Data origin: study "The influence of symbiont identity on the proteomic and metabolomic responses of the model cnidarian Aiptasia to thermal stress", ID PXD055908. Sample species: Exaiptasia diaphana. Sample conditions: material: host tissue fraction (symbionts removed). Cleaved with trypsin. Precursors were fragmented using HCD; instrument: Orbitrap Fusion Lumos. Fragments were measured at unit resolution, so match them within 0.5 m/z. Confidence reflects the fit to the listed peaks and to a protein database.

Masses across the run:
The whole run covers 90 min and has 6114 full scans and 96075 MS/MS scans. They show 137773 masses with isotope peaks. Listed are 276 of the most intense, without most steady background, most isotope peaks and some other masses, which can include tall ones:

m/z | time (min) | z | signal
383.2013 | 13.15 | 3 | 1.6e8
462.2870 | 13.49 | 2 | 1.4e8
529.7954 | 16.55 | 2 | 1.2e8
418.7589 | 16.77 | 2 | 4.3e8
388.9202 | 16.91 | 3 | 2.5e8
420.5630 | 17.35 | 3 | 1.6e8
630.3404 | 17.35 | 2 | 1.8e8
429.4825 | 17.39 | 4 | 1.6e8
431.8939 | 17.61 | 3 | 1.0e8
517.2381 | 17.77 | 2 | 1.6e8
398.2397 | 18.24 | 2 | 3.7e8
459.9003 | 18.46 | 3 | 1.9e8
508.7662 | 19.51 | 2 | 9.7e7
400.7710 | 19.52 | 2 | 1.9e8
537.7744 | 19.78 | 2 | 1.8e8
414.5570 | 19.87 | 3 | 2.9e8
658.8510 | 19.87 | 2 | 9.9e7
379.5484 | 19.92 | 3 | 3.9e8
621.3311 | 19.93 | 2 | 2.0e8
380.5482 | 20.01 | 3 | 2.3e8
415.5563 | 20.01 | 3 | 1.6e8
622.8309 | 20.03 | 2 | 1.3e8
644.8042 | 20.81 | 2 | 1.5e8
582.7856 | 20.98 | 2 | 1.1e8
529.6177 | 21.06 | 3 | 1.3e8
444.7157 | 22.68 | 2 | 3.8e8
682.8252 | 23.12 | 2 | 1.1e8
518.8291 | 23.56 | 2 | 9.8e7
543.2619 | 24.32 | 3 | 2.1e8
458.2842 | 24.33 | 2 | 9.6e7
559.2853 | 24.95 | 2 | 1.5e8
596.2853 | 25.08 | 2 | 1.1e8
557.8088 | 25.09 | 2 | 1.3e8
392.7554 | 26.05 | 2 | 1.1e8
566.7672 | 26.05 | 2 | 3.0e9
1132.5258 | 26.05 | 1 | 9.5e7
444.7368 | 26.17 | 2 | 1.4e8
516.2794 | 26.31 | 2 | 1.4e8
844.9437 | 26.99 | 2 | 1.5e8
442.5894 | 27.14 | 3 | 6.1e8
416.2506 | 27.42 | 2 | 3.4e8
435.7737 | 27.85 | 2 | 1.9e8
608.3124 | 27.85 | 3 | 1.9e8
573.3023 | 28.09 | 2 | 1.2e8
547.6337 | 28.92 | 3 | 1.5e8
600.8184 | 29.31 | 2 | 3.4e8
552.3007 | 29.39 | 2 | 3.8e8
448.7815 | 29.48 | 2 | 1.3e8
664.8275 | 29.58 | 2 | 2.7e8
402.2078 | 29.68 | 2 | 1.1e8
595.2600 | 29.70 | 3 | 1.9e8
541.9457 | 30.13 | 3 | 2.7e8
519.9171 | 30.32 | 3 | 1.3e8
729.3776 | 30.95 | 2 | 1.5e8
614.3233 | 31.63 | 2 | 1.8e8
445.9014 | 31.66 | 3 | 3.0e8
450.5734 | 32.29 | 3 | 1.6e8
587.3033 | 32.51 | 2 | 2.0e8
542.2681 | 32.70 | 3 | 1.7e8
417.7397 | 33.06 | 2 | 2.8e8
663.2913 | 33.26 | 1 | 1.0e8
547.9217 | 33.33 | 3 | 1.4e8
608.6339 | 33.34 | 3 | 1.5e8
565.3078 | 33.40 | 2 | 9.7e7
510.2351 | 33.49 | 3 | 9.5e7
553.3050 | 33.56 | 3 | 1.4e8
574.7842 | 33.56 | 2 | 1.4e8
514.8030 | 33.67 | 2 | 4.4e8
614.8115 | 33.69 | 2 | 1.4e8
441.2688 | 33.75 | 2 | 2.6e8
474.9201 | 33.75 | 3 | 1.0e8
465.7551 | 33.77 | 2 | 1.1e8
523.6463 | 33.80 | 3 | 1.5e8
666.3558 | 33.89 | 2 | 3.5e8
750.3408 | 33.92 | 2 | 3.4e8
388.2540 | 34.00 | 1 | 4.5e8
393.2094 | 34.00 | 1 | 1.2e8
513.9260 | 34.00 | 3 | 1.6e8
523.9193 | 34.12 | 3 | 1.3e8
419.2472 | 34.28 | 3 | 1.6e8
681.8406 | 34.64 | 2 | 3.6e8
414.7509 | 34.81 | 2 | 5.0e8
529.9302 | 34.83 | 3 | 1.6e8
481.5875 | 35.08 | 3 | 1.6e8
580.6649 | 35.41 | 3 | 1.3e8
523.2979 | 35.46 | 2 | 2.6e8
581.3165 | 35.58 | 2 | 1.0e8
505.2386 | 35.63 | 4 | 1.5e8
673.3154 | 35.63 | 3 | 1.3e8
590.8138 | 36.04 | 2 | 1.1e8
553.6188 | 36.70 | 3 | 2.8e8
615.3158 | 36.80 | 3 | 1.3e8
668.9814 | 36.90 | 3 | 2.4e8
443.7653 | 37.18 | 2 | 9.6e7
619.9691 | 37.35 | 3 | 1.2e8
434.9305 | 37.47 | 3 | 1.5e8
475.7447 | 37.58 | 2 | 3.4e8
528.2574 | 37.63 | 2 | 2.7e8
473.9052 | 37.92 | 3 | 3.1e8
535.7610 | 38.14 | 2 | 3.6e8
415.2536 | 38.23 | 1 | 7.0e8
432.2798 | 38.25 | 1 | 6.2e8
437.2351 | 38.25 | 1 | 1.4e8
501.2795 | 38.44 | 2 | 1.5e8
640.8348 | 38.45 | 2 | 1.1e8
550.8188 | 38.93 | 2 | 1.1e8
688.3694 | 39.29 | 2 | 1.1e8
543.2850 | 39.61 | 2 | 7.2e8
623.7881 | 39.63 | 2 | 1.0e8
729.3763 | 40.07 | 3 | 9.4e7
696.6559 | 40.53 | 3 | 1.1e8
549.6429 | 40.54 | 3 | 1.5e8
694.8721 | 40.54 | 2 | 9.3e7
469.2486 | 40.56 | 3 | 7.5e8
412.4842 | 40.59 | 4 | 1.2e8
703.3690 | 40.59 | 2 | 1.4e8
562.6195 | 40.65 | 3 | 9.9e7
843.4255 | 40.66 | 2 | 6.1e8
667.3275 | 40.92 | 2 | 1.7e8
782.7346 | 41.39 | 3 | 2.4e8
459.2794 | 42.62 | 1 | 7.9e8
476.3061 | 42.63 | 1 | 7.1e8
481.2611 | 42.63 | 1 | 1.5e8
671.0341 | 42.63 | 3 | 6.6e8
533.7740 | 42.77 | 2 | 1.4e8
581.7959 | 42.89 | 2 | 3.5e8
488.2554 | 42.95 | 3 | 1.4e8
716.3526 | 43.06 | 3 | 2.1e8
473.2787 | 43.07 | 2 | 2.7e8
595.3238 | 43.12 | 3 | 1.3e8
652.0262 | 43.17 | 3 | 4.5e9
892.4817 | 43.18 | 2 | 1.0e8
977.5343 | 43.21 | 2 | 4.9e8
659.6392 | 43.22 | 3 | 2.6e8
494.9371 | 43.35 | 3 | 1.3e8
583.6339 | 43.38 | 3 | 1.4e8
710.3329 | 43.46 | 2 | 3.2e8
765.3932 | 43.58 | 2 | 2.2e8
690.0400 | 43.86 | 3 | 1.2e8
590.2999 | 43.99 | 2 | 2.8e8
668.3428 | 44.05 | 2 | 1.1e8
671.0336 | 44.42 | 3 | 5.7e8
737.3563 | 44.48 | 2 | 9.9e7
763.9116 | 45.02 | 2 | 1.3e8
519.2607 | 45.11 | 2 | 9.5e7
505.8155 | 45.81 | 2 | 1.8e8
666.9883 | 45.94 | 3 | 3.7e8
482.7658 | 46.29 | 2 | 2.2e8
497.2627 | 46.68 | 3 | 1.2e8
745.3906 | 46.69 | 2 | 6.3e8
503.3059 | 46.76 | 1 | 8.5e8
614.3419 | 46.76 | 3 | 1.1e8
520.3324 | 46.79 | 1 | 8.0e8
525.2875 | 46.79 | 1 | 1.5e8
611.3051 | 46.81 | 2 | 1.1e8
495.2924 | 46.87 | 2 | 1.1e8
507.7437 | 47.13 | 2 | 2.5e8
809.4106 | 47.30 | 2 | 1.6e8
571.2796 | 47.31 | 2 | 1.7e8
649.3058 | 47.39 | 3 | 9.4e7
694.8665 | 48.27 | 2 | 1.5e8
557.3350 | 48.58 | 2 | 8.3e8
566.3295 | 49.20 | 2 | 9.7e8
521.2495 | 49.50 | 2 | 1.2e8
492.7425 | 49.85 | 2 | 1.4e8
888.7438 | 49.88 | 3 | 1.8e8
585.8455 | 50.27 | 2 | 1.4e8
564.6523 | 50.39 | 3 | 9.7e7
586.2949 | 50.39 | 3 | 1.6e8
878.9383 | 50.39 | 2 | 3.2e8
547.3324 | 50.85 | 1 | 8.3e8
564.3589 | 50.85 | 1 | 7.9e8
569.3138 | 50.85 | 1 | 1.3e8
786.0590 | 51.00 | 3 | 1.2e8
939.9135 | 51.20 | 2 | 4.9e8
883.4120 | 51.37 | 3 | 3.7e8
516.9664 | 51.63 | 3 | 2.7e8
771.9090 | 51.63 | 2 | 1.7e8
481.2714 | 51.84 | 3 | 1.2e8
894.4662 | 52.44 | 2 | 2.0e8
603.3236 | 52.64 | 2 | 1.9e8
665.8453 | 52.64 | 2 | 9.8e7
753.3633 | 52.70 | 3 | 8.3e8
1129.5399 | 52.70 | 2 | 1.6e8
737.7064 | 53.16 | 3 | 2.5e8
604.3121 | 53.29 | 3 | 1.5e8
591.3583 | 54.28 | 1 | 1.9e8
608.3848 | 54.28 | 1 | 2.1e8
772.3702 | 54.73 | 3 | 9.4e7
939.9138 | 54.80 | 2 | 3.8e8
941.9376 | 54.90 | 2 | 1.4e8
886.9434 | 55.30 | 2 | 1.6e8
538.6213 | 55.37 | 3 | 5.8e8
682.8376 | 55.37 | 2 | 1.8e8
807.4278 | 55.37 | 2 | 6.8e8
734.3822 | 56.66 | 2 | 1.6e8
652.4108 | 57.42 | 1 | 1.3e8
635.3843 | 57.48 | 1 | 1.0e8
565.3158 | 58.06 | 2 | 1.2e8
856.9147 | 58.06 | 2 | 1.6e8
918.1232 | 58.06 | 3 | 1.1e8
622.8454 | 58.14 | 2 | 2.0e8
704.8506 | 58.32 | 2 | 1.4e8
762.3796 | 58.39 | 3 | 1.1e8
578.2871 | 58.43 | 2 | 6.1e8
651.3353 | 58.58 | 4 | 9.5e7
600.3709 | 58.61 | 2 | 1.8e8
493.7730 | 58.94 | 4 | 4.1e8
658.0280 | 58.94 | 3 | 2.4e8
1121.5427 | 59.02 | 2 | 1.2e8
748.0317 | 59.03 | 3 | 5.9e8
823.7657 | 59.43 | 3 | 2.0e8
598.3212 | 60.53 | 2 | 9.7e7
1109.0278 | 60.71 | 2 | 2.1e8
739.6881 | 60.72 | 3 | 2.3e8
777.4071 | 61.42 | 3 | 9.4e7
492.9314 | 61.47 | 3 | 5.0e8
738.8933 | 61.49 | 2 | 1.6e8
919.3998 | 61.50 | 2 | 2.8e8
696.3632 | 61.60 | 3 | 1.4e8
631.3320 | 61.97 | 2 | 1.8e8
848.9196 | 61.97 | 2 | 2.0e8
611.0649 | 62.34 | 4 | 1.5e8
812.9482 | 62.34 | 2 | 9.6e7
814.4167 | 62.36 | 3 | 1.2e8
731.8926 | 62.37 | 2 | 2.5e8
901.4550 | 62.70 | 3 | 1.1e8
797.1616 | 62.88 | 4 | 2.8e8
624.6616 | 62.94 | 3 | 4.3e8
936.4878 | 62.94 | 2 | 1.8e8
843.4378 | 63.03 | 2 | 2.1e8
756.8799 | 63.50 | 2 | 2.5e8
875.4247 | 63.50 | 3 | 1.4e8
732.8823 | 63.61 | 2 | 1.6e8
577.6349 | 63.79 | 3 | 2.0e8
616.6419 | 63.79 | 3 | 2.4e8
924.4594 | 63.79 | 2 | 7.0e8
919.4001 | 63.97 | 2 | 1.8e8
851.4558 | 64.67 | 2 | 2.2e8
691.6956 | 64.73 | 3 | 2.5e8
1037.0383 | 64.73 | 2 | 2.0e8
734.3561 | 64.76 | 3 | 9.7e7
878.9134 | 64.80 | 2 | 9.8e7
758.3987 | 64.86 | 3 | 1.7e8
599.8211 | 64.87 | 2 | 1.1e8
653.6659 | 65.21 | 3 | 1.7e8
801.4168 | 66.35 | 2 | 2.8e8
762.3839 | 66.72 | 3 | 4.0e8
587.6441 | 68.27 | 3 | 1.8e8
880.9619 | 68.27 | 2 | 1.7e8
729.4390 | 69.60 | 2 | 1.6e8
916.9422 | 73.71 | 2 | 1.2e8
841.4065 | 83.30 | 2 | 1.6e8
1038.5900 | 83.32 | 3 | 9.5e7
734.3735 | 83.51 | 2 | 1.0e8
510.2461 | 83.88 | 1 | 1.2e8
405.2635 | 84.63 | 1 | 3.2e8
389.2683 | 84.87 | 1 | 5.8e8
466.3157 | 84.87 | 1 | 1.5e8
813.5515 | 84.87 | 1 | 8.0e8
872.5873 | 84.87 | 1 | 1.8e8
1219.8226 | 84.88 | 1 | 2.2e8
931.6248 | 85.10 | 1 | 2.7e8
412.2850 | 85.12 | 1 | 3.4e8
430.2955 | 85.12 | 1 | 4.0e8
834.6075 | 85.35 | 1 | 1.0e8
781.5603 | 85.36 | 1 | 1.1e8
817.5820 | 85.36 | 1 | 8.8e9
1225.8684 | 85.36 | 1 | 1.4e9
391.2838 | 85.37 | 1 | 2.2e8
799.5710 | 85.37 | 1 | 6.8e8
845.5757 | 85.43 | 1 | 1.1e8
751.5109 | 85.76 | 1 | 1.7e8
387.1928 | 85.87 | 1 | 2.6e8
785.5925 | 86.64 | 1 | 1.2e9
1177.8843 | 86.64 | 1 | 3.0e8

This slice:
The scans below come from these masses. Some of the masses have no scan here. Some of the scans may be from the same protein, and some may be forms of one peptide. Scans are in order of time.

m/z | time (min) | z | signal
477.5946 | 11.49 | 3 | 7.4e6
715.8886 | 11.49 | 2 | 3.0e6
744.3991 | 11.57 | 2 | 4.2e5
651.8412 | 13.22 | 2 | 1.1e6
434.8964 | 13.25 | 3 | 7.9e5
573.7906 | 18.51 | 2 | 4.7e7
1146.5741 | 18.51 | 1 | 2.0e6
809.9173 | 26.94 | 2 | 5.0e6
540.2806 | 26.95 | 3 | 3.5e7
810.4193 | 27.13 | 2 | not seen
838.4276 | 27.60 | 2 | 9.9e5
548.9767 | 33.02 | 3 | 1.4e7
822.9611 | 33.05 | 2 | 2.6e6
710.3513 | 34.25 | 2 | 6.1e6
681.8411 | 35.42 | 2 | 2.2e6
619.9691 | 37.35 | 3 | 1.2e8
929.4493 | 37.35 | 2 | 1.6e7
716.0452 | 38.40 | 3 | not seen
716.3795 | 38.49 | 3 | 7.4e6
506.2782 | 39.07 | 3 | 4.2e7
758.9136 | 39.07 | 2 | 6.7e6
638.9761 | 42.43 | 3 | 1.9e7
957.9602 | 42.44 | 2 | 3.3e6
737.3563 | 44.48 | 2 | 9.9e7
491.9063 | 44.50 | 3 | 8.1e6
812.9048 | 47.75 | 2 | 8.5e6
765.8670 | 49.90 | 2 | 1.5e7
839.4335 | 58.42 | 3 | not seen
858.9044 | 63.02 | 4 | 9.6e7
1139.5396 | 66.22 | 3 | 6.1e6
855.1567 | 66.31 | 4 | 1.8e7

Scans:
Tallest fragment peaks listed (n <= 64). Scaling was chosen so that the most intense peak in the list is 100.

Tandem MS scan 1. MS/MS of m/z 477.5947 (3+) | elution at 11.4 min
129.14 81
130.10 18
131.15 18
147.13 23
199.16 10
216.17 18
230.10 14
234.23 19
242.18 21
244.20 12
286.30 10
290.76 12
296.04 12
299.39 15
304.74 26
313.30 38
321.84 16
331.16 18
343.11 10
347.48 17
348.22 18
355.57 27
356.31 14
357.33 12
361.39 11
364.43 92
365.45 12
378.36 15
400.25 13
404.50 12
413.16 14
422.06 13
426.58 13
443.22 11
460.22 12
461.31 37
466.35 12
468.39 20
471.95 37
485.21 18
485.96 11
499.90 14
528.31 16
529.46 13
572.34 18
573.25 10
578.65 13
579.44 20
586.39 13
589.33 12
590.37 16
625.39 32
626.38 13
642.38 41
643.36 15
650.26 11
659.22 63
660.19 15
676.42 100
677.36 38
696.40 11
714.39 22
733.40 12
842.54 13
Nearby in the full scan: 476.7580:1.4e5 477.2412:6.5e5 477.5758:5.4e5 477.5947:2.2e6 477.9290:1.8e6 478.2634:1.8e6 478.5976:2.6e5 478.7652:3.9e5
Best match: KRDQNISQLNSK [very high, 99%]
Annotation:
m/z 129.14: y1-18
m/z 147.13: y1
m/z 216.17: y2-18
m/z 234.23: y2
m/z 321.84: b5^2
m/z 331.16: y3-17
m/z 348.22: y3
m/z 378.36: b6^2
m/z 400.25: b3
m/z 422.06: b7^2
m/z 461.31: y4
m/z 471.95: precursor-18^3
m/z 528.31: b4
m/z 572.34: y5-17
m/z 589.33: y5
m/z 625.39: b5-17
m/z 626.38: b5-17 iso1
m/z 642.38: b5
m/z 643.36: b5 iso1
m/z 676.42: y6
m/z 677.36: y6 iso1
m/z 842.54: b7

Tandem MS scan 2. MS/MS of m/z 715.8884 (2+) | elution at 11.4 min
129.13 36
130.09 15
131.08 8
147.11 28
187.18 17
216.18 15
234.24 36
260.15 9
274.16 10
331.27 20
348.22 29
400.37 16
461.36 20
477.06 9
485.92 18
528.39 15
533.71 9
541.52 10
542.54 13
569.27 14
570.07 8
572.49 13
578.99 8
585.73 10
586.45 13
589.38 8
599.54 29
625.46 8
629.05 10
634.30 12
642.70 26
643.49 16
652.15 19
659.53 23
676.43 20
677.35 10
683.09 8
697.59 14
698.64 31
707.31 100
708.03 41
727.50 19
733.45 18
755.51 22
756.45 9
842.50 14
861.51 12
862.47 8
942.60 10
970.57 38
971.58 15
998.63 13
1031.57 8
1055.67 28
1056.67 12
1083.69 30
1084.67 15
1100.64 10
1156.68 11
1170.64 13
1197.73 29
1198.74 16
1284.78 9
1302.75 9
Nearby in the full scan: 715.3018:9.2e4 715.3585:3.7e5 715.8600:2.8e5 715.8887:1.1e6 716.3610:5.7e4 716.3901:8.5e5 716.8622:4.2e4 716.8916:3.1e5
Same neutral mass as scan 1, at another charge and at about the same time. The peaks in common include that scan's b4, b7, y1, y2, y3, y4, y5 and y6.
Best match: KRDQNISQLNSK [very high, 99%]
Annotation:
m/z 129.13: y1-18
m/z 147.11: y1
m/z 216.18: y2-18
m/z 234.24: y2
m/z 331.27: y3-17
m/z 348.22: y3
m/z 400.37: b3
m/z 461.36: y4
m/z 528.39: b4
m/z 542.54: b9^2
m/z 589.38: y5
m/z 599.54: b10^2
m/z 625.46: b5-17
m/z 652.15: y11^2
m/z 676.43: y6
m/z 677.35: y6 iso1
m/z 707.31: precursor-18^2
m/z 727.50: a6
m/z 755.51: b6
m/z 756.45: b6 iso1
m/z 842.50: b7
m/z 942.60: a8
m/z 970.57: b8
m/z 971.58: b8 iso1
m/z 1031.57: y9
m/z 1055.67: a9
m/z 1083.69: b9
m/z 1084.67: b9 iso1
m/z 1197.73: b10
m/z 1198.74: b10 iso1
m/z 1284.78: b11
m/z 1302.75: y11

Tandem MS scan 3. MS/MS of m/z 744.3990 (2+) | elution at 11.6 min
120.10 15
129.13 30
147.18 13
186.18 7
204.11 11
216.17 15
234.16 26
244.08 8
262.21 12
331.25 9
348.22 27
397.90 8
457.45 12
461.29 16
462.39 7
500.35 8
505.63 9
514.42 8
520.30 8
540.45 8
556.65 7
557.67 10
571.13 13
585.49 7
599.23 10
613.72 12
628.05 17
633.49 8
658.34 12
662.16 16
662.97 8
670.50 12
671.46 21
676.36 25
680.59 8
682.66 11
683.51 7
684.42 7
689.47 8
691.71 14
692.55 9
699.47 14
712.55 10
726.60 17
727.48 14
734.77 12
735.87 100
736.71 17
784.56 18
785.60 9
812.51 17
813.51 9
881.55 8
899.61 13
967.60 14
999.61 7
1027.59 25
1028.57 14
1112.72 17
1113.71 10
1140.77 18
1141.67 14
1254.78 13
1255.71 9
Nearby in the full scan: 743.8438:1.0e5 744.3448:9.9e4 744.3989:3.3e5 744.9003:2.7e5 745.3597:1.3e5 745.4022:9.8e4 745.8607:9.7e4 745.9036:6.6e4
Relative to scan 1, the neutral mass is about 57.02 Da heavier. The peaks in common include scan 1's y1, y2, y3, y4 and y6. Shifted by that mass: scan 1's b3 to 457.45, b4 to 585.49, b5 to 699.47, b7 to 899.61.
Best match: [Carbamidomethyl]-KRDQNISQLNSK [low, 55%]; else KRD[Carbamidomethyl]QNISQLNSK [very low, 10%]
Annotation (first sequence):
m/z 129.13: y1-18
m/z 147.18: y1
m/z 186.18: b1
m/z 216.17: y2-18
m/z 234.16: y2
m/z 331.25: y3-17
m/z 348.22: y3
m/z 397.90: b6-18^2
m/z 457.45: b3
m/z 461.29: y4
m/z 514.42: b8^2
m/z 585.49: b4
m/z 628.05: b10^2
m/z 671.46: a5
m/z 676.36: y6
m/z 699.47: b5
m/z 735.87: precursor-18^2
m/z 812.51: b6
m/z 813.51: b6 iso1
m/z 881.55: b7-18
m/z 899.61: b7
m/z 999.61: a8
m/z 1027.59: b8
m/z 1028.57: b8 iso1
m/z 1140.77: b9
m/z 1141.67: b9 iso1
m/z 1254.78: b10
m/z 1255.71: b10 iso1

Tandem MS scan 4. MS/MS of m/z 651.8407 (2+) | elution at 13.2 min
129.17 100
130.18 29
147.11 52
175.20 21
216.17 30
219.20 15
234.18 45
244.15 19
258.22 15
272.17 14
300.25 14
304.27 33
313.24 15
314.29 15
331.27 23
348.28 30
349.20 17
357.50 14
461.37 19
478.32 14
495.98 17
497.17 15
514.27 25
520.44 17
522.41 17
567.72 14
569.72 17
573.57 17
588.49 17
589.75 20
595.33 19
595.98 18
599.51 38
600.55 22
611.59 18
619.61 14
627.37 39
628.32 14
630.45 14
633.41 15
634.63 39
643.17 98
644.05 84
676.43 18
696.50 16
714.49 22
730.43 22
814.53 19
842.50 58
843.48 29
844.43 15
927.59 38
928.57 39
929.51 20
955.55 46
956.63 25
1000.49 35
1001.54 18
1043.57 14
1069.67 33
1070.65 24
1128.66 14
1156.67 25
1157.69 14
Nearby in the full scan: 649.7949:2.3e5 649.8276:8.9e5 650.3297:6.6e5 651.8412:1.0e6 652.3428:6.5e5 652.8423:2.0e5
Against scan 2, this peptide measures about 128.10 Da lighter. Shared peaks include that scan's y1, y2, y3, y4 and y6. Moved by the same mass: that scan's b3 to 272.17 (b2 here), b6 to 627.37 (b5 here), b7 to 714.49 (b6 here), b8 to 842.50 (b7 here), b9 to 955.55 (b8 here).
Best match: RDQNISQLNSK [very high, 99%]
Annotation:
m/z 129.17: a1
m/z 147.11: y1
m/z 216.17: y2-18
m/z 234.18: y2
m/z 244.15: a2
m/z 272.17: b2
m/z 348.28: y3
m/z 461.37: y4
m/z 478.32: b8^2
m/z 514.27: b4
m/z 627.37: b5
m/z 628.32: b5 iso1
m/z 643.17: precursor-18^2
m/z 676.43: y6
m/z 714.49: b6
m/z 842.50: b7
m/z 843.48: b7 iso1
m/z 955.55: b8
m/z 956.63: b8 iso1
m/z 1069.67: b9
m/z 1070.65: b9 iso1
m/z 1128.66: y10-18 or a10
m/z 1156.67: b10
m/z 1157.69: b10 iso1

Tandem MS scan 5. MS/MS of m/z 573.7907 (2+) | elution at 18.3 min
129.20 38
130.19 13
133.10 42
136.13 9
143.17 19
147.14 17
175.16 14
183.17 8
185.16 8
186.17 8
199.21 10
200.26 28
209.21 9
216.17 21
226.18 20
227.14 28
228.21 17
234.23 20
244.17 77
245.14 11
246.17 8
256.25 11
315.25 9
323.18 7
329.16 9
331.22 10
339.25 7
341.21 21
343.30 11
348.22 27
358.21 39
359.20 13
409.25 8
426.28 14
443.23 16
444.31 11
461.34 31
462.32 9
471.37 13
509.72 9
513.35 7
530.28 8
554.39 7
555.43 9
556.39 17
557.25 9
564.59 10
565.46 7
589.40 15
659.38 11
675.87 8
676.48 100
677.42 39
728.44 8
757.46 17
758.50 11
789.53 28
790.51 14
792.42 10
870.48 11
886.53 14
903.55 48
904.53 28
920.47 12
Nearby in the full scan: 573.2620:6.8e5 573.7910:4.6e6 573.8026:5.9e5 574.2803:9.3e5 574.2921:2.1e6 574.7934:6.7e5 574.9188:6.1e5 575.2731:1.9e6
Against scan 4, the neutral mass is about 156.10 Da lighter. Recurring here: scan 4's y1, y2, y3, y4 and y6. Moved by the same mass: scan 4's b4 to 358.21 (b3 here), b5 to 471.37 (b4 here).
Best match: DQNISQLNSK [very high, 99%]
Annotation:
m/z 129.20: y1-18
m/z 147.14: y1
m/z 216.17: a2 or y2-18
m/z 226.18: b2-18
m/z 227.14: b2-17
m/z 234.23: y2
m/z 244.17: b2
m/z 331.22: y3-17
m/z 341.21: b3-17
m/z 348.22: y3
m/z 358.21: b3
m/z 359.20: b3 iso1
m/z 461.34: y4
m/z 462.32: y4 iso1
m/z 471.37: b4
m/z 530.28: a5
m/z 589.40: y5
m/z 659.38: y6-17
m/z 676.48: y6
m/z 677.42: y6 iso1
m/z 789.53: y7
m/z 790.51: y7 iso1
m/z 886.53: y8-17
m/z 903.55: y8
m/z 904.53: y8 iso1

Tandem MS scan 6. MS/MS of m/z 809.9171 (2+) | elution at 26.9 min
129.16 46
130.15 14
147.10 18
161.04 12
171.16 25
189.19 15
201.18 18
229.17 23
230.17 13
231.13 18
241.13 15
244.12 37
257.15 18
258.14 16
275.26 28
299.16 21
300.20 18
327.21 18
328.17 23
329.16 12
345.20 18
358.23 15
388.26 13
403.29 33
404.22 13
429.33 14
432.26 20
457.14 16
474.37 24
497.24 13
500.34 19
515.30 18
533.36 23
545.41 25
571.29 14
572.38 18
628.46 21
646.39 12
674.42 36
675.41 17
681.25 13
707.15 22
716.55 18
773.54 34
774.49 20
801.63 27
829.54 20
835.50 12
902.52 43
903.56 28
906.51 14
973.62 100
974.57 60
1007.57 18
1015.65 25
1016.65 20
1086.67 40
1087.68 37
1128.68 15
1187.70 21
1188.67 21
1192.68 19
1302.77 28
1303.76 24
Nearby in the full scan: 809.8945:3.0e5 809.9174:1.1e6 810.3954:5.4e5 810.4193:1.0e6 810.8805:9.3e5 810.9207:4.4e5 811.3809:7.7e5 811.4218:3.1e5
Best match: STQDTLAEVEAAKQK [very high, 99%]
Annotation:
m/z 129.16: y1-18
m/z 147.10: y1
m/z 171.16: b2-18
m/z 189.19: b2
m/z 257.15: y2-18
m/z 275.26: y2
m/z 299.16: b3-18
m/z 403.29: y3
m/z 432.26: b4
m/z 474.37: y4
m/z 515.30: b5-18
m/z 533.36: b5
m/z 545.41: y5
m/z 646.39: b6
m/z 674.42: y6
m/z 675.41: y6 iso1
m/z 773.54: y7
m/z 774.49: y7 iso1
m/z 902.52: y8
m/z 903.56: y8 iso1
m/z 973.62: y9
m/z 974.57: y9 iso1
m/z 1086.67: y10
m/z 1187.70: y11
m/z 1302.77: y12
m/z 1303.76: y12 iso1

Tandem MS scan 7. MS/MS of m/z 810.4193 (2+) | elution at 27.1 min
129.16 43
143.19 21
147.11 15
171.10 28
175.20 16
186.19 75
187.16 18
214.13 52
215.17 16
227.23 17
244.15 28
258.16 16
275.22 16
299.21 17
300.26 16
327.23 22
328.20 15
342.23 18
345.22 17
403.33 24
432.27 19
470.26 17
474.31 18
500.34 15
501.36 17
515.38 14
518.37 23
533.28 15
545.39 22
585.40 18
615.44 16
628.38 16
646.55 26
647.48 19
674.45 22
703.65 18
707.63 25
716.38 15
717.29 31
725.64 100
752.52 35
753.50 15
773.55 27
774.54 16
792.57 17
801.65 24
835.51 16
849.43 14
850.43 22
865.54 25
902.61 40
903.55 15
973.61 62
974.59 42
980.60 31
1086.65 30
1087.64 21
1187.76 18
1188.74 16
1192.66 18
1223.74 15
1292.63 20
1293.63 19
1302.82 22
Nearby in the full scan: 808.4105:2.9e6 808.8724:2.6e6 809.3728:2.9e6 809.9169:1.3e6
Best match: STQDTLAEVEAAKQK at M+1 [very high, 99%]
Annotation:
m/z 129.16: y1-18
m/z 147.11: y1
m/z 171.10: b2-18
m/z 258.16: y2-17
m/z 275.22: y2
m/z 299.21: b3-18
m/z 403.33: y3
m/z 432.27: b4
m/z 474.31: y4
m/z 533.28: b5
m/z 545.39: y5
m/z 628.38: b6-18
m/z 674.45: y6
m/z 717.29: b7
m/z 773.55: y7
m/z 774.54: y7 iso1
m/z 902.61: y8
m/z 903.55: y8 iso1
m/z 973.61: y9
m/z 974.59: y9 iso1
m/z 1086.65: y10
m/z 1087.64: y10 iso1
m/z 1187.76: y11
m/z 1188.74: y11 iso1
m/z 1302.82: y12

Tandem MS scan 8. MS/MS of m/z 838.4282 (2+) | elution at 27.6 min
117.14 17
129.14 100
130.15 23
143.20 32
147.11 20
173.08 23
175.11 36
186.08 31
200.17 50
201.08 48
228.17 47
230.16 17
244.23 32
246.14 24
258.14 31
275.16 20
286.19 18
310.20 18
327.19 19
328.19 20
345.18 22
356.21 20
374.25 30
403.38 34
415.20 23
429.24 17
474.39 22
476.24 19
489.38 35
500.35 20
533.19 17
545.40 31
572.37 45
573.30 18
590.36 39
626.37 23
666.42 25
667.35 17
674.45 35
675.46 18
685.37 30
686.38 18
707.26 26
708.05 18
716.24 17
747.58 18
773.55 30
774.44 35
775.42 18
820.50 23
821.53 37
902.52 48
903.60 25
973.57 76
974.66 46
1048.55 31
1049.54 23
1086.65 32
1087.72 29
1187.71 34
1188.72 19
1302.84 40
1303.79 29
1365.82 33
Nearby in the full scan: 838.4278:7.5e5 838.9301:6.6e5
Relative to scan 6, the neutral mass is about 57.02 Da heavier. The peaks in common include scan 6's y5, y6, y7, y8, y9, y10, y11 and y12. Moved by the same mass: that scan's b2 to 246.14, b4 to 489.38, b5 to 590.36.
Best match: [Carbamidomethyl]-STQDTLAEVEAAKQK [moderate, 70%]
Annotation:
m/z 117.14: a1
m/z 129.14: y1-18
m/z 147.11: y1
m/z 228.17: b2-18
m/z 246.14: b2
m/z 275.16: y2
m/z 356.21: b3-18
m/z 374.25: b3
m/z 403.38: y3
m/z 474.39: y4
m/z 489.38: b4
m/z 545.40: y5
m/z 572.37: b5-18
m/z 590.36: b5
m/z 674.45: y6
m/z 675.46: y6 iso1
m/z 685.37: b6-18
m/z 716.24: y13^2
m/z 773.55: y7
m/z 774.44: b7
m/z 775.42: b7 iso1
m/z 902.52: y8
m/z 903.60: y8 iso1
m/z 973.57: y9
m/z 974.66: y9 iso1
m/z 1086.65: y10
m/z 1187.71: y11
m/z 1188.72: y11 iso1
m/z 1302.84: y12
m/z 1303.79: y12 iso1

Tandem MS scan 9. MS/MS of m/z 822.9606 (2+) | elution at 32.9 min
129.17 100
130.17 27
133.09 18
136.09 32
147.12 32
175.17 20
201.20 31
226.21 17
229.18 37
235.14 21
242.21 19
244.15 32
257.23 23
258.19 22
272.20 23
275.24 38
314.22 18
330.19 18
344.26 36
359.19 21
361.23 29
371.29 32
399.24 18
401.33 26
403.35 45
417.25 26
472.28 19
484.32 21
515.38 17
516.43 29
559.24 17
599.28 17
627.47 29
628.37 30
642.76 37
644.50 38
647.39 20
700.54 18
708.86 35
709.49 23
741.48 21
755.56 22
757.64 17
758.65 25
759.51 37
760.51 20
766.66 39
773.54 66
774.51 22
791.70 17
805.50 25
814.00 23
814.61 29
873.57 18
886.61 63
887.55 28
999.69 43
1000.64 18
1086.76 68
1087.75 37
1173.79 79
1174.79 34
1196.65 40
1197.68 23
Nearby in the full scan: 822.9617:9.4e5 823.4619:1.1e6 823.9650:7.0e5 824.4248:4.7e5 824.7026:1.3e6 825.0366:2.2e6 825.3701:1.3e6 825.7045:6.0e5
Best match: IDDQSSLIEQLKKK [very high, 99%]
Annotation:
m/z 129.17: y1-18
m/z 147.12: y1
m/z 201.20: a2
m/z 229.18: b2
m/z 257.23: y2-18
m/z 275.24: y2
m/z 344.26: b3
m/z 403.35: y3
m/z 472.28: b4
m/z 516.43: y4
m/z 559.24: b5
m/z 627.47: y5-17
m/z 628.37: b6-18
m/z 644.50: y5
m/z 708.86: y12^2
m/z 755.56: y6-18
m/z 757.64: y13-18^2
m/z 759.51: b7
m/z 760.51: b7 iso1
m/z 766.66: y13^2
m/z 773.54: y6
m/z 774.51: y6 iso1
m/z 814.00: precursor-18^2
m/z 886.61: y7
m/z 887.55: y7 iso1
m/z 999.69: y8
m/z 1000.64: y8 iso1
m/z 1086.76: y9
m/z 1087.75: y9 iso1
m/z 1173.79: y10
m/z 1174.79: y10 iso1

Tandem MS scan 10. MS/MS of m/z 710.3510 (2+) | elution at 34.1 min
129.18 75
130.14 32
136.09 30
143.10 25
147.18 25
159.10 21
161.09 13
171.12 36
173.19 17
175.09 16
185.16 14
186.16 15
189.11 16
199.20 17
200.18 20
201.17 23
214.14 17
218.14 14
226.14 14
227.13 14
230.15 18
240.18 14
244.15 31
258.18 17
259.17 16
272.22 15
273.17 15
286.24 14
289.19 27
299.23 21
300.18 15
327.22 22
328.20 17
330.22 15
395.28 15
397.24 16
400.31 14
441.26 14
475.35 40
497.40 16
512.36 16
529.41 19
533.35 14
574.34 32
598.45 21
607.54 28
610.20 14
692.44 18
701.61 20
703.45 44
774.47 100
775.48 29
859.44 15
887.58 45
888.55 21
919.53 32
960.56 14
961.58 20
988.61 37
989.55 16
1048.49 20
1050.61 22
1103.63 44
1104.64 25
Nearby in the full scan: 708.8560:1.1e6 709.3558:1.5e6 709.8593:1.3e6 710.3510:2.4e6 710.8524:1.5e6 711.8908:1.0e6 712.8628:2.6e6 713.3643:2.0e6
Compared with scan 6, the neutral mass is about 199.13 Da lighter. Shared peaks include scan 6's b2, b5 and y1. Shifted by that mass: that scan's y6 to 475.35 (y4 here), y7 to 574.34 (y5 here), y8 to 703.45 (y6 here), y9 to 774.47 (y7 here), y10 to 887.58 (y8 here).
Best match: STQDTLAEVE[Carbamidomethyl]AAK [moderate, 75%]
Annotation:
m/z 129.18: y1-18
m/z 147.18: y1
m/z 161.09: a2
m/z 171.12: b2-18
m/z 189.11: b2
m/z 200.18: y2-18
m/z 201.17: y2-17
m/z 218.14: y2
m/z 272.22: y3-17
m/z 289.19: a3 or y3
m/z 299.23: b3-18
m/z 475.35: y4
m/z 533.35: b5
m/z 574.34: y5
m/z 701.61: precursor-18^2
m/z 703.45: y6
m/z 774.47: y7
m/z 775.48: y7 iso1
m/z 887.58: y8
m/z 888.55: y8 iso1
m/z 988.61: y9
m/z 989.55: y9 iso1
m/z 1103.63: y10
m/z 1104.64: y10 iso1

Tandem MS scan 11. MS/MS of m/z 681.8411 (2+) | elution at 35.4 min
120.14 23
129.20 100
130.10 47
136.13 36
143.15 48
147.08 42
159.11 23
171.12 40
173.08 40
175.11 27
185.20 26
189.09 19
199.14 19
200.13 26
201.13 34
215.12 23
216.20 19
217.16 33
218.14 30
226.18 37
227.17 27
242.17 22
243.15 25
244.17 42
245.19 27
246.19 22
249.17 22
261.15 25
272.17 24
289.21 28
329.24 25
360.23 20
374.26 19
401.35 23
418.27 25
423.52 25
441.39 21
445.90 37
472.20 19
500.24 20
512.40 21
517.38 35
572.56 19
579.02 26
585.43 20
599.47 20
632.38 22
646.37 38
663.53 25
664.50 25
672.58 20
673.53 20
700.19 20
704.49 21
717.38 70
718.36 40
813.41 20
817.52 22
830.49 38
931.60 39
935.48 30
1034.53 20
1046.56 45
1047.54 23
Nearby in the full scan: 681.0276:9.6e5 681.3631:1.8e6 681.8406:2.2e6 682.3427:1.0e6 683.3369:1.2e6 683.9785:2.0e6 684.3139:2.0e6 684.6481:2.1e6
Against scan 6, the neutral mass is about 256.15 Da lighter. The peaks in common include scan 6's b2 and y1. Shifted by that mass: that scan's y4 to 218.14 (y2 here), y6 to 418.27 (y4 here), y7 to 517.38 (y5 here), y8 to 646.37 (y6 here), y9 to 717.38 (y7 here).
Best match: STQDTLAEVEAAK [very high, 99%]
Annotation:
m/z 129.20: y1-18
m/z 147.08: y1
m/z 171.12: b2-18
m/z 189.09: b2
m/z 200.13: y2-18
m/z 218.14: y2
m/z 272.17: y3-17
m/z 289.21: y3 or a3
m/z 418.27: y4
m/z 517.38: y5
m/z 646.37: y6
m/z 717.38: y7
m/z 718.36: y7 iso1
m/z 813.41: y8-17
m/z 830.49: y8
m/z 931.60: y9
m/z 1046.56: y10
m/z 1047.54: y10 iso1

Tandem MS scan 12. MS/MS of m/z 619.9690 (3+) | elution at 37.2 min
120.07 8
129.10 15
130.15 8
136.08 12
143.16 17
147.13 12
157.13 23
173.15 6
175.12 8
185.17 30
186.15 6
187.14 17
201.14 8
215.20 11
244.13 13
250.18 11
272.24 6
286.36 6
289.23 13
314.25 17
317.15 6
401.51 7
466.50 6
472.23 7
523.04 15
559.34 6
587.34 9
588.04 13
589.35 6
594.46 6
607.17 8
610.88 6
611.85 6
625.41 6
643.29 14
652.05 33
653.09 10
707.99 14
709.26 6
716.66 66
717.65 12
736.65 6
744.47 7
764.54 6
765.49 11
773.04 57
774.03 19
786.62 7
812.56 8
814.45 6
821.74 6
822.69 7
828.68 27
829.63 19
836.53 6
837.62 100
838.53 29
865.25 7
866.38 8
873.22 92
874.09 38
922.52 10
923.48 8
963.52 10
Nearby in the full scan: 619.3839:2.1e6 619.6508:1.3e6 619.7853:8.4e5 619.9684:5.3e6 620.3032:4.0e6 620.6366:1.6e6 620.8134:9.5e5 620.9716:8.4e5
Best match: IAELEEELENERNNR [very high, 99%]
Annotation:
m/z 157.13: a2 or y1-18
m/z 175.12: y1
m/z 185.17: b2
m/z 272.24: y2-17
m/z 286.36: a3
m/z 289.23: y2
m/z 314.25: b3
m/z 466.50: y7^2
m/z 523.04: y8^2
m/z 559.34: y4
m/z 587.34: y9^2
m/z 652.05: y10^2
m/z 716.66: y11^2
m/z 773.04: y12^2
m/z 814.45: b7
m/z 828.68: y13-18^2
m/z 837.62: y13^2
m/z 873.22: y14^2

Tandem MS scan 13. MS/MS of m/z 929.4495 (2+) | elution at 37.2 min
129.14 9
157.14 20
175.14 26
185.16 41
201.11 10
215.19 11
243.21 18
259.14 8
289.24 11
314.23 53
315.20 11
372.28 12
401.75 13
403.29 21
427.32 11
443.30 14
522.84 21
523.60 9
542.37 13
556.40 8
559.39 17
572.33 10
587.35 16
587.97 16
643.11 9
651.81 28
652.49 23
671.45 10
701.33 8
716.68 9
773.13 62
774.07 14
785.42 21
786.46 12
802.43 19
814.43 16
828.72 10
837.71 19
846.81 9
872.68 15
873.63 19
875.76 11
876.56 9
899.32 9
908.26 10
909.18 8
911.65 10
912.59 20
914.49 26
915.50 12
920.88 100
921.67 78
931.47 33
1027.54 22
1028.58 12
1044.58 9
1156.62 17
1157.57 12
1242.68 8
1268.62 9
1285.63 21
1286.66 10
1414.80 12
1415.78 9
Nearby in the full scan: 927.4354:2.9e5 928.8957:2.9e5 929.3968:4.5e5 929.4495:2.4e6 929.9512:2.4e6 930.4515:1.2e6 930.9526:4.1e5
The same neutral mass as scan 12, in a different charge state and at about the same time. Recurring here: scan 12's y1, y2, y4, y8^2, y9^2, y10^2, y12^2 and y13^2.
Best match: IAELEEELENERNNR [very high, 99%]
Annotation:
m/z 157.14: a2 or y1-18
m/z 175.14: y1
m/z 185.16: b2
m/z 289.24: y2
m/z 314.23: b3
m/z 403.29: y3
m/z 427.32: b4
m/z 522.84: y8^2
m/z 542.37: y4-17
m/z 556.40: b5
m/z 559.39: y4
m/z 587.35: y9^2
m/z 651.81: y10^2
m/z 671.45: y5-17
m/z 773.13: y12^2
m/z 785.42: y6-17 or b13^2
m/z 802.43: y6
m/z 814.43: b7
m/z 837.71: y13^2
m/z 914.49: y7-17
m/z 915.50: y7-17 iso1
m/z 920.88: precursor-18^2
m/z 931.47: y7
m/z 1027.54: y8-17
m/z 1028.58: y8-17 iso1
m/z 1044.58: y8
m/z 1285.63: y10-17
m/z 1286.66: y10-17 iso1

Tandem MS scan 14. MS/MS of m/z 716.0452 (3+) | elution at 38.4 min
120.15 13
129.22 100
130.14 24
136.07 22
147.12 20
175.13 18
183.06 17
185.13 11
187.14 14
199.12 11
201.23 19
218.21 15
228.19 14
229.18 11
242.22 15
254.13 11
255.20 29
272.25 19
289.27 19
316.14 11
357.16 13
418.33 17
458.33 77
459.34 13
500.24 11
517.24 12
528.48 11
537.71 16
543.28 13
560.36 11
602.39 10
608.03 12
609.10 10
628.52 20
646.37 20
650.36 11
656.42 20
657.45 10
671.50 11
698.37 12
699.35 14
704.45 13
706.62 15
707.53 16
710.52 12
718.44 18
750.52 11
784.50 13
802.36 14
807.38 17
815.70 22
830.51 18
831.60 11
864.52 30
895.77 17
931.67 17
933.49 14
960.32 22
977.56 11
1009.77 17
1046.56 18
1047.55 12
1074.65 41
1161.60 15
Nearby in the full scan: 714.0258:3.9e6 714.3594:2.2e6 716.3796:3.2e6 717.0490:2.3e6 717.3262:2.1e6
Against scan 11, this peptide measures about 783.45 Da heavier. The peaks in common include that scan's y1, y2, y4, y5, y6, y8, y9 and y10.
Best match: KVEGELKSTQDTLAEVEAAK [very high, 99%]
Annotation:
m/z 129.22: y1-18
m/z 147.12: y1
m/z 218.21: y2
m/z 228.19: b2
m/z 272.25: y3-17 or b5^2
m/z 289.27: y3
m/z 418.33: y4
m/z 517.24: y5
m/z 543.28: b5
m/z 646.37: y6
m/z 656.42: b6
m/z 657.45: b6 iso1
m/z 706.62: b13-18^2
m/z 784.50: b7
m/z 815.70: b15^2
m/z 830.51: y8
m/z 831.60: y8 iso1
m/z 895.77: y17^2
m/z 931.67: y9
m/z 960.32: y18^2
m/z 1009.77: y19^2
m/z 1046.56: y10
m/z 1047.55: y10 iso1

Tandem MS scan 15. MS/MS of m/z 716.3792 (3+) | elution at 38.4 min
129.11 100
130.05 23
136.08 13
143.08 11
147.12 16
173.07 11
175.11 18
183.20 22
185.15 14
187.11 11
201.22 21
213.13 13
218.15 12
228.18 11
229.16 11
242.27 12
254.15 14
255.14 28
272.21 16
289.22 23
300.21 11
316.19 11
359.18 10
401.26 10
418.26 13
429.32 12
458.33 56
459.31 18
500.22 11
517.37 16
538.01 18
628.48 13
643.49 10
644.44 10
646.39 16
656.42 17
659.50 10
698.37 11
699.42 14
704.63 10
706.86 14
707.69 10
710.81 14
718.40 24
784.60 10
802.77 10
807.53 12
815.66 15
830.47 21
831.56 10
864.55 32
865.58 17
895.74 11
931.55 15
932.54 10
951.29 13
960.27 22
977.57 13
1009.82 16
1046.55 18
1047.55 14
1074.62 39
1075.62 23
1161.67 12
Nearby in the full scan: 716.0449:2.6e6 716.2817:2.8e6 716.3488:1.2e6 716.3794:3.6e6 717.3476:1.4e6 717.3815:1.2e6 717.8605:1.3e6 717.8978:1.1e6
Best match: KVEGELKSTQDTLAEVEAAK at M+1 [very high, 98%]
Annotation:
m/z 129.11: y1-18
m/z 147.12: y1
m/z 218.15: y2
m/z 228.18: b2
m/z 272.21: y3-17 or b5^2
m/z 289.22: y3
m/z 359.18: y7^2
m/z 401.26: y4-17
m/z 418.26: y4
m/z 517.37: y5
m/z 646.39: y6
m/z 656.42: b6
m/z 699.42: y7-18
m/z 784.60: b7
m/z 802.77: y15^2
m/z 815.66: b15^2
m/z 830.47: y8
m/z 831.56: y8 iso1
m/z 864.55: b16^2
m/z 895.74: y17^2
m/z 931.55: y9
m/z 932.54: y9 iso1
m/z 960.27: y18^2
m/z 1009.82: y19^2
m/z 1046.55: y10
m/z 1047.55: y10 iso1

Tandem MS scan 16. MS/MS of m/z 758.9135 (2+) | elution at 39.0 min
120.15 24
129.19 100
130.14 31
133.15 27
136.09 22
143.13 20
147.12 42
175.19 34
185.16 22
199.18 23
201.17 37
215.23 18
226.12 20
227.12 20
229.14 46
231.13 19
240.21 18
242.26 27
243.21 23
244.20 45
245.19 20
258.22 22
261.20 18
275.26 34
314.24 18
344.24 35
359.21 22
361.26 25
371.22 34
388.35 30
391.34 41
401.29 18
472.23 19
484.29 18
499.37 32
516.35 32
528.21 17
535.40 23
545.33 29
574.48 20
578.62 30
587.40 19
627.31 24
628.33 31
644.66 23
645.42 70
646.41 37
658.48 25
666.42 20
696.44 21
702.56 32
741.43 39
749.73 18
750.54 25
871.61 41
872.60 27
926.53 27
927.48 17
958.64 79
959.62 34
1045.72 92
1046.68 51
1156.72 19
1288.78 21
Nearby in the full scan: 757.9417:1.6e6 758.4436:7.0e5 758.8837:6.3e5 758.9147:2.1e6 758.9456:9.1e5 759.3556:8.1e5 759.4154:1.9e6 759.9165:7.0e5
Compared with scan 9, this peptide measures about 128.09 Da lighter. The peaks in common include that scan's b2, b3, b4, y1 and y2. Shifted by that mass: that scan's y4 to 388.35 (y3 here), y5 to 516.35 (y4 here), y6 to 645.42 (y5 here), y8 to 871.61 (y7 here), y9 to 958.64 (y8 here).
Best match: IDDQSSLIEQLKK [very high, 99%]
Annotation:
m/z 129.19: y1-18
m/z 147.12: y1
m/z 201.17: a2
m/z 229.14: b2
m/z 258.22: y2-17
m/z 275.26: y2
m/z 344.24: b3
m/z 388.35: y3
m/z 472.23: b4
m/z 499.37: y4-17
m/z 516.35: y4
m/z 587.40: y10^2
m/z 628.33: b6-18
m/z 645.42: y5
m/z 702.56: y12^2
m/z 741.43: b7-18
m/z 871.61: y7
m/z 872.60: y7 iso1
m/z 958.64: y8
m/z 959.62: y8 iso1
m/z 1045.72: y9
m/z 1046.68: y9 iso1
m/z 1156.72: y10-17
m/z 1288.78: y11

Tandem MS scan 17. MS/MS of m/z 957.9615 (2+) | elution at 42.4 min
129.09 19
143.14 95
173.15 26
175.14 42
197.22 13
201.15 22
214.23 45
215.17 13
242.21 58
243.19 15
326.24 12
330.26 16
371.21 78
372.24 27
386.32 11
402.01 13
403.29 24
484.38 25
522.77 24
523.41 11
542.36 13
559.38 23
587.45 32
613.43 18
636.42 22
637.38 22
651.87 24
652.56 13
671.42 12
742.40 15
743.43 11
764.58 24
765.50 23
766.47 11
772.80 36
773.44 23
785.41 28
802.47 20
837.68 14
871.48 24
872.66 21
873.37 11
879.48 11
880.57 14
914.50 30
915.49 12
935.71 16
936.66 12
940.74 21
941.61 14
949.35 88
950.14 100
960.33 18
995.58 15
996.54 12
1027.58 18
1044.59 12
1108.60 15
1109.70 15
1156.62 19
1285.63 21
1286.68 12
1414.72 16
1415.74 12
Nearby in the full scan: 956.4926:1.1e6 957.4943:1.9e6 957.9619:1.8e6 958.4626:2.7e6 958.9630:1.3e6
Compared with scan 12, this peptide measures about 57.02 Da heavier. Recurring here: scan 12's y1, y4, y8^2, y9^2, y10^2, y12^2 and y13^2. Moved by the same mass: that scan's b2 to 242.21, b3 to 371.21, b7 to 871.48.
Best match: [Carbamidomethyl]-IAELEEELENERNNR [high, 90%]
Annotation:
m/z 143.14: a1
m/z 175.14: y1
m/z 214.23: a2
m/z 242.21: b2
m/z 371.21: b3
m/z 372.24: b3 iso1
m/z 386.32: y3-17
m/z 403.29: y3
m/z 484.38: b4
m/z 522.77: y8^2
m/z 542.36: y4-17
m/z 559.38: y4
m/z 587.45: y9^2
m/z 613.43: b5
m/z 651.87: y10^2
m/z 671.42: y5-17
m/z 742.40: b6
m/z 772.80: y12^2
m/z 785.41: y6-17
m/z 802.47: y6
m/z 837.68: y13^2
m/z 871.48: b7
m/z 914.50: y7-17
m/z 915.49: y7-17 iso1
m/z 949.35: precursor-18^2
m/z 1027.58: y8-17
m/z 1044.59: y8
m/z 1156.62: y9-17
m/z 1285.63: y10-17
m/z 1286.68: y10-17 iso1
m/z 1414.72: y11-17
m/z 1415.74: y11-17 iso1

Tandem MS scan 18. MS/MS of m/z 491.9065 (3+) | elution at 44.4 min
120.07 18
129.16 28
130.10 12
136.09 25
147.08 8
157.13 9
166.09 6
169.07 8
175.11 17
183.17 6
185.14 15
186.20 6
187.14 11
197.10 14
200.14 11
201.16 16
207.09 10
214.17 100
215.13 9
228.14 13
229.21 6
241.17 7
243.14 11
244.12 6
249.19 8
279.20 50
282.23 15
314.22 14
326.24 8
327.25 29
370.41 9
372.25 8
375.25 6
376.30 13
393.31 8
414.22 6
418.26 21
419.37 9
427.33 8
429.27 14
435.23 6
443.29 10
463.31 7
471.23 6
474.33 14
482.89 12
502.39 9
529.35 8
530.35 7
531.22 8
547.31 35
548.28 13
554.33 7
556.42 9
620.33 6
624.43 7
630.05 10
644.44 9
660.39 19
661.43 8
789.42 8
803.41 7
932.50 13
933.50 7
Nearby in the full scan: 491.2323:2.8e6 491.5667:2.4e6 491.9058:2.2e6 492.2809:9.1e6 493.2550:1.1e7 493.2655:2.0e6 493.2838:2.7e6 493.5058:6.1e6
Against scan 13, this peptide measures about 384.19 Da lighter. The peaks in common include that scan's b2, b3, b4, b5 and y1. Moved by the same mass: scan 13's y6 to 418.26 (y3 here), y7 to 547.31 (y4 here), y8 to 660.39 (y5 here).
Best match: IAELEEELENER [very high, 99%]
Annotation:
m/z 157.13: y1-18 or a2
m/z 175.11: y1
m/z 185.14: b2
m/z 214.17: b4^2
m/z 314.22: b3
m/z 418.26: y3
m/z 427.33: b4
m/z 547.31: y4
m/z 548.28: y4 iso1
m/z 556.42: b5
m/z 660.39: y5
m/z 661.43: y5 iso1
m/z 789.42: y6

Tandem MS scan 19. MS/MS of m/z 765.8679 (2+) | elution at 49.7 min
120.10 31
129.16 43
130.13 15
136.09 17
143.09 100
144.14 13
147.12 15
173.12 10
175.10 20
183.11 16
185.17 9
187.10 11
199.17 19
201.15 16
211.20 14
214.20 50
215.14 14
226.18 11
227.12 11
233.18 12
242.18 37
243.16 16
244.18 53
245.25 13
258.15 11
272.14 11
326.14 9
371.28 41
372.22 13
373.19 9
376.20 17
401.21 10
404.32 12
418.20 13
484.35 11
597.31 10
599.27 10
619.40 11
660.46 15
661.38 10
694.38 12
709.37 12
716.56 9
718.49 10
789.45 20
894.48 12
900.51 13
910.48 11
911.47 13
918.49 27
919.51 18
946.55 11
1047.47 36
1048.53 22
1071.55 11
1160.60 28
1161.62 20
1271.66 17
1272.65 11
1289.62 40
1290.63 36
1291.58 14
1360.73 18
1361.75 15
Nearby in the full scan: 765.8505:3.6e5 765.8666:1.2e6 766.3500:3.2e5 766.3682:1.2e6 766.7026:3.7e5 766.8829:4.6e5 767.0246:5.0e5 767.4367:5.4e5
Relative to scan 18, the neutral mass is about 57.02 Da heavier. The peaks in common include that scan's y1, y3, y5 and y6. Shifted by that mass: that scan's b2 to 242.18, b3 to 371.28, b4 to 484.35.
Best match: [Carbamidomethyl]-IAELEEELENER [low, 60%]
Annotation:
m/z 143.09: a1
m/z 175.10: y1
m/z 214.20: a2
m/z 242.18: b2
m/z 371.28: b3
m/z 372.22: b3 iso1
m/z 401.21: y3-17
m/z 418.20: y3
m/z 484.35: b4
m/z 660.46: y5
m/z 789.45: y6
m/z 918.49: y7
m/z 919.51: y7 iso1
m/z 1047.47: y8
m/z 1048.53: y8 iso1
m/z 1160.60: y9
m/z 1161.62: y9 iso1
m/z 1271.66: y10-18
m/z 1289.62: y10
m/z 1290.63: y10 iso1
m/z 1360.73: y11
m/z 1361.75: y11 iso1

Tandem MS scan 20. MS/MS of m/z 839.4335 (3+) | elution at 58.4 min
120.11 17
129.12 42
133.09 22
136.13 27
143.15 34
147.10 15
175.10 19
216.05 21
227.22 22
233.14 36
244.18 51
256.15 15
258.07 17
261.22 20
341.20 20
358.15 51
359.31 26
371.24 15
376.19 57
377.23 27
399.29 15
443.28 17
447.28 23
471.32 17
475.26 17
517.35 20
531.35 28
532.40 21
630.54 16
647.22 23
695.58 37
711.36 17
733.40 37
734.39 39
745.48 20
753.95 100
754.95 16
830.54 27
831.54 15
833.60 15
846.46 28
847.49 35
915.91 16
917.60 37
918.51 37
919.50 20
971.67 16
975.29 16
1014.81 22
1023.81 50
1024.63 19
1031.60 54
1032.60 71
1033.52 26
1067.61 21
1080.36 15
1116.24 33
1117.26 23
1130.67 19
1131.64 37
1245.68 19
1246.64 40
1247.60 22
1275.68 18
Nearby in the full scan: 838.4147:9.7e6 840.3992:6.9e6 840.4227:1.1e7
Against scan 5, the neutral mass is about 1369.71 Da heavier. Shared peaks include scan 5's b2, b3, b4 and y1.
Best match: DQNISQLNSKIDDQSSLIEQLK [high, 90%]
Annotation:
m/z 129.12: y1-18
m/z 147.10: y1
m/z 216.05: a2
m/z 244.18: b2
m/z 341.20: b3-17
m/z 358.15: b3
m/z 371.24: y3-17
m/z 443.28: a4
m/z 471.32: b4
m/z 517.35: y4
m/z 630.54: y5
m/z 830.54: y7
m/z 831.54: y7 iso1
m/z 833.60: precursor-18^3
m/z 915.91: y16^2
m/z 917.60: y8
m/z 1014.81: y18-18^2
m/z 1023.81: y18^2
m/z 1080.36: y19^2
m/z 1275.68: y11

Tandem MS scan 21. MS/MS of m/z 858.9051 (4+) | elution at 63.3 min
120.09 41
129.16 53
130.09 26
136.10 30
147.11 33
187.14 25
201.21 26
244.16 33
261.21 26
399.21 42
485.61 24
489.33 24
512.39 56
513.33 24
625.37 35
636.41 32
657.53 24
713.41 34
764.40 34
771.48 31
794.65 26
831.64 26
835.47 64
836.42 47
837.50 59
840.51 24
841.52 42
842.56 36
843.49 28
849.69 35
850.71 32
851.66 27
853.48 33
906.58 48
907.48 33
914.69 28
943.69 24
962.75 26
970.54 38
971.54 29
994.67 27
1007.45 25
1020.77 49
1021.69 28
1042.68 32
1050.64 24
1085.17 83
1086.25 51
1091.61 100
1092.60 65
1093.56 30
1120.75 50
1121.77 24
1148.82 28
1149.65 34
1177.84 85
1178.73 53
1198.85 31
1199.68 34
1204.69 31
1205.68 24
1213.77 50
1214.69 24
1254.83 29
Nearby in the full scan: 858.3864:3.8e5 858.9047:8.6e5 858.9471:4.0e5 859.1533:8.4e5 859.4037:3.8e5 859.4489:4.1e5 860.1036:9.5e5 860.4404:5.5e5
Best match: ARNELEQELDDLNDRLDEAGGATAAQM[Oxidation]DLNK at M+1 [very high, 98%]
Annotation:
m/z 129.16: y1-18
m/z 147.11: y1
m/z 261.21: y2
m/z 489.33: y4
m/z 636.41: y5
m/z 657.53: b11^2
m/z 713.41: b6
m/z 764.40: y6
m/z 835.47: y7
m/z 841.52: b7
m/z 906.58: y8 or b15^2
m/z 970.54: b8
m/z 971.54: b8 iso1
m/z 994.67: y19-18^2
m/z 1007.45: y9
m/z 1020.77: b17^2
m/z 1085.17: b18^2
m/z 1120.75: b19^2
m/z 1177.84: b21^2
m/z 1254.83: b23-18^2

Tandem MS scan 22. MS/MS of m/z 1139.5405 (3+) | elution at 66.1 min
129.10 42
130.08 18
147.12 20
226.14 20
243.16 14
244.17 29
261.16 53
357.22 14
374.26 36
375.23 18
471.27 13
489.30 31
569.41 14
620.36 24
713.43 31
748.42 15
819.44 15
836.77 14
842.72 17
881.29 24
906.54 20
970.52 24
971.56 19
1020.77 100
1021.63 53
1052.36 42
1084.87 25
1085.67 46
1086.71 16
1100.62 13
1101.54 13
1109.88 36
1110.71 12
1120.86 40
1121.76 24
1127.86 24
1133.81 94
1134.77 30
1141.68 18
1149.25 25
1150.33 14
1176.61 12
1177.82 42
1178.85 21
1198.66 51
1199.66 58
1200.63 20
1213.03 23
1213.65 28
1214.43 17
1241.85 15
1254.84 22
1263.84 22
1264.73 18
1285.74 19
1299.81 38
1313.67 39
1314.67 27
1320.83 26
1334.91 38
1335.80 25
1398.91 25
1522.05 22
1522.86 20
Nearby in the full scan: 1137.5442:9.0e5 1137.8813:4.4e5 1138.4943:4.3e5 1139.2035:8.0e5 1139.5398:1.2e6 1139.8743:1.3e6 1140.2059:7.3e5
Best match: ARNELEQELDDLNDRLDEAGGATAAQMDLNK at M+1 [high, 85%]; else ARNELEQELDDLN[Deamidated]DRLDEAGGATAAQMDLNK [very low, 10%]
Annotation (first sequence):
m/z 129.10: y1-18
m/z 147.12: y1
m/z 243.16: y2-18
m/z 244.17: y2-17
m/z 261.16: y2
m/z 357.22: y3-17 or b6^2
m/z 374.26: y3
m/z 471.27: b4
m/z 489.30: y4
m/z 620.36: y5
m/z 713.43: b6
m/z 748.42: y6
m/z 819.44: y7
m/z 881.29: y17^2
m/z 906.54: b15^2
m/z 970.52: b8
m/z 971.56: b8 iso1
m/z 1020.77: b17^2
m/z 1052.36: y20^2
m/z 1100.62: y21-18^2
m/z 1101.54: y11-18
m/z 1109.88: y21^2
m/z 1120.86: b19^2
m/z 1149.25: b20^2
m/z 1176.61: y12
m/z 1177.82: b21^2
m/z 1198.66: b10
m/z 1213.03: b22^2
m/z 1254.84: b23-18^2
m/z 1263.84: b23^2
m/z 1313.67: b11
m/z 1314.67: b11 iso1
m/z 1334.91: b25^2
m/z 1398.91: b26^2
m/z 1522.05: b28^2

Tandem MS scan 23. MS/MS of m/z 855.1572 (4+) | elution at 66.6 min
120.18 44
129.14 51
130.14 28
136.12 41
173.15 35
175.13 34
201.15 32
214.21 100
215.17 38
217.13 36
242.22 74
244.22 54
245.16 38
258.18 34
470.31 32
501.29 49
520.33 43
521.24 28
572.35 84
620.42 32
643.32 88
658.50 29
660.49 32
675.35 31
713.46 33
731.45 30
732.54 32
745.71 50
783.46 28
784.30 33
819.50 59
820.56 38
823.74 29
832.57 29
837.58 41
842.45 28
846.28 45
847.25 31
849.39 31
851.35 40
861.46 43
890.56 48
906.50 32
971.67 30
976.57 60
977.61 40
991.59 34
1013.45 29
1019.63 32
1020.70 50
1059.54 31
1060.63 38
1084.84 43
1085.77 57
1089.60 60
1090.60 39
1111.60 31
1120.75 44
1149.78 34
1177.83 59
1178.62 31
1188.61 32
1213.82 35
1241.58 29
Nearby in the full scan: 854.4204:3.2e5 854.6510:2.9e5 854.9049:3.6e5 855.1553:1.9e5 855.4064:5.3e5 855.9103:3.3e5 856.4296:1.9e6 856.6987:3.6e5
Best match: ARNELEQELDDLNDRLDEAGGATAAQMDLNK at M+2 [high, 85%]
Annotation:
m/z 129.14: y1-18
m/z 620.42: y5
m/z 713.46: b6
m/z 819.50: y7
m/z 820.56: y7 iso1
m/z 890.56: y8
m/z 906.50: b15^2
m/z 991.59: y9
m/z 1020.70: b17^2
m/z 1120.75: b19^2
m/z 1177.83: b21^2

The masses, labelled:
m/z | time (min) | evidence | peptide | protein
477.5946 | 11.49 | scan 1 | KRDQNISQLNSK | Myosin heavy chain (A0A913XA98)
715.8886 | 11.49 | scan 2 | KRDQNISQLNSK | Myosin heavy chain (A0A913XA98)
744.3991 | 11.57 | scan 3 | [Carbamidomethyl]-KRDQNISQLNSK (uncertain) | Myosin heavy chain (A0A913XA98), if the peptide is right
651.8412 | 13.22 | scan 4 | RDQNISQLNSK | Myosin heavy chain (A0A913XA98)
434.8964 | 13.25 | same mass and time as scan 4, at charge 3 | RDQNISQLNSK | Myosin heavy chain (A0A913XA98)
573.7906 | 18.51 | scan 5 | DQNISQLNSK | Myosin heavy chain (A0A913XA98)
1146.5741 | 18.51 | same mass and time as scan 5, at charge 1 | DQNISQLNSK | Myosin heavy chain (A0A913XA98)
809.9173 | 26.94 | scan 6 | STQDTLAEVEAAKQK | Myosin heavy chain (A0A913XA98)
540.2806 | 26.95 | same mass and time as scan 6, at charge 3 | STQDTLAEVEAAKQK | Myosin heavy chain (A0A913XA98)
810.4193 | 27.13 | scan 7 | STQDTLAEVEAAKQK at M+1 | Myosin heavy chain (A0A913XA98)
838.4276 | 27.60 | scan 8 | [Carbamidomethyl]-STQDTLAEVEAAKQK (uncertain) | Myosin heavy chain (A0A913XA98), if the peptide is right
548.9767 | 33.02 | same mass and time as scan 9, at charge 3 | IDDQSSLIEQLKKK | Myosin heavy chain (A0A913XA98)
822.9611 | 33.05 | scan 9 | IDDQSSLIEQLKKK | Myosin heavy chain (A0A913XA98)
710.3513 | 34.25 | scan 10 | STQDTLAEVE[Carbamidomethyl]AAK (uncertain) | Myosin heavy chain (A0A913XA98), if the peptide is right
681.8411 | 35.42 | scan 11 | STQDTLAEVEAAK | Myosin heavy chain (A0A913XA98)
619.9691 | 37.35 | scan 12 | IAELEEELENERNNR | Myosin heavy chain (A0A913XA98)
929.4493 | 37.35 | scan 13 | IAELEEELENERNNR | Myosin heavy chain (A0A913XA98)
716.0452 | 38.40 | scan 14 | KVEGELKSTQDTLAEVEAAK | Myosin heavy chain (A0A913XA98)
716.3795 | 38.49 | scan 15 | KVEGELKSTQDTLAEVEAAK at M+1 | Myosin heavy chain (A0A913XA98)
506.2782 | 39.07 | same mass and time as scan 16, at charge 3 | IDDQSSLIEQLKK | Myosin heavy chain (A0A913XA98)
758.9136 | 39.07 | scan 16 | IDDQSSLIEQLKK | Myosin heavy chain (A0A913XA98)
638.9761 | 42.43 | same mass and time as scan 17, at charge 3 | [Carbamidomethyl]-IAELEEELENERNNR | Myosin heavy chain (A0A913XA98)
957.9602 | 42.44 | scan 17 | [Carbamidomethyl]-IAELEEELENERNNR | Myosin heavy chain (A0A913XA98)
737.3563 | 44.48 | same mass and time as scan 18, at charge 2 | IAELEEELENER | Myosin heavy chain (A0A913XA98)
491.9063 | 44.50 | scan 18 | IAELEEELENER | Myosin heavy chain (A0A913XA98)
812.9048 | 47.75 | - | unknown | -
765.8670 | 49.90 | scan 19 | [Carbamidomethyl]-IAELEEELENER (uncertain) | Myosin heavy chain (A0A913XA98), if the peptide is right
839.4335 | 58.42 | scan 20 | DQNISQLNSKIDDQSSLIEQLK | Myosin heavy chain (A0A913XA98)
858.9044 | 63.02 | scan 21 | ARNELEQELDDLNDRLDEAGGATAAQM[Oxidation]DLNK at M+1 | Myosin heavy chain (A0A913XA98)
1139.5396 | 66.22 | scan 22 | ARNELEQELDDLNDRLDEAGGATAAQMDLNK at M+1 | Myosin heavy chain (A0A913XA98)
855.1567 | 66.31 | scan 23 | ARNELEQELDDLNDRLDEAGGATAAQMDLNK at M+2 | Myosin heavy chain (A0A913XA98)

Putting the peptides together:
- Scans 1, 2, 4, 5, 6, 7, 9, 11, 12, 13, 14, 15, 16, 17, 18, 20, 21, 22 and 23: 12 peptides of Myosin heavy chain (A0A913XA98). These scans cover residues 1040-1061, 1068-1093, 1101-1115 and 1121-1151 of its 1944 residues. Scans 3, 8, 10 and 19 may belong here too.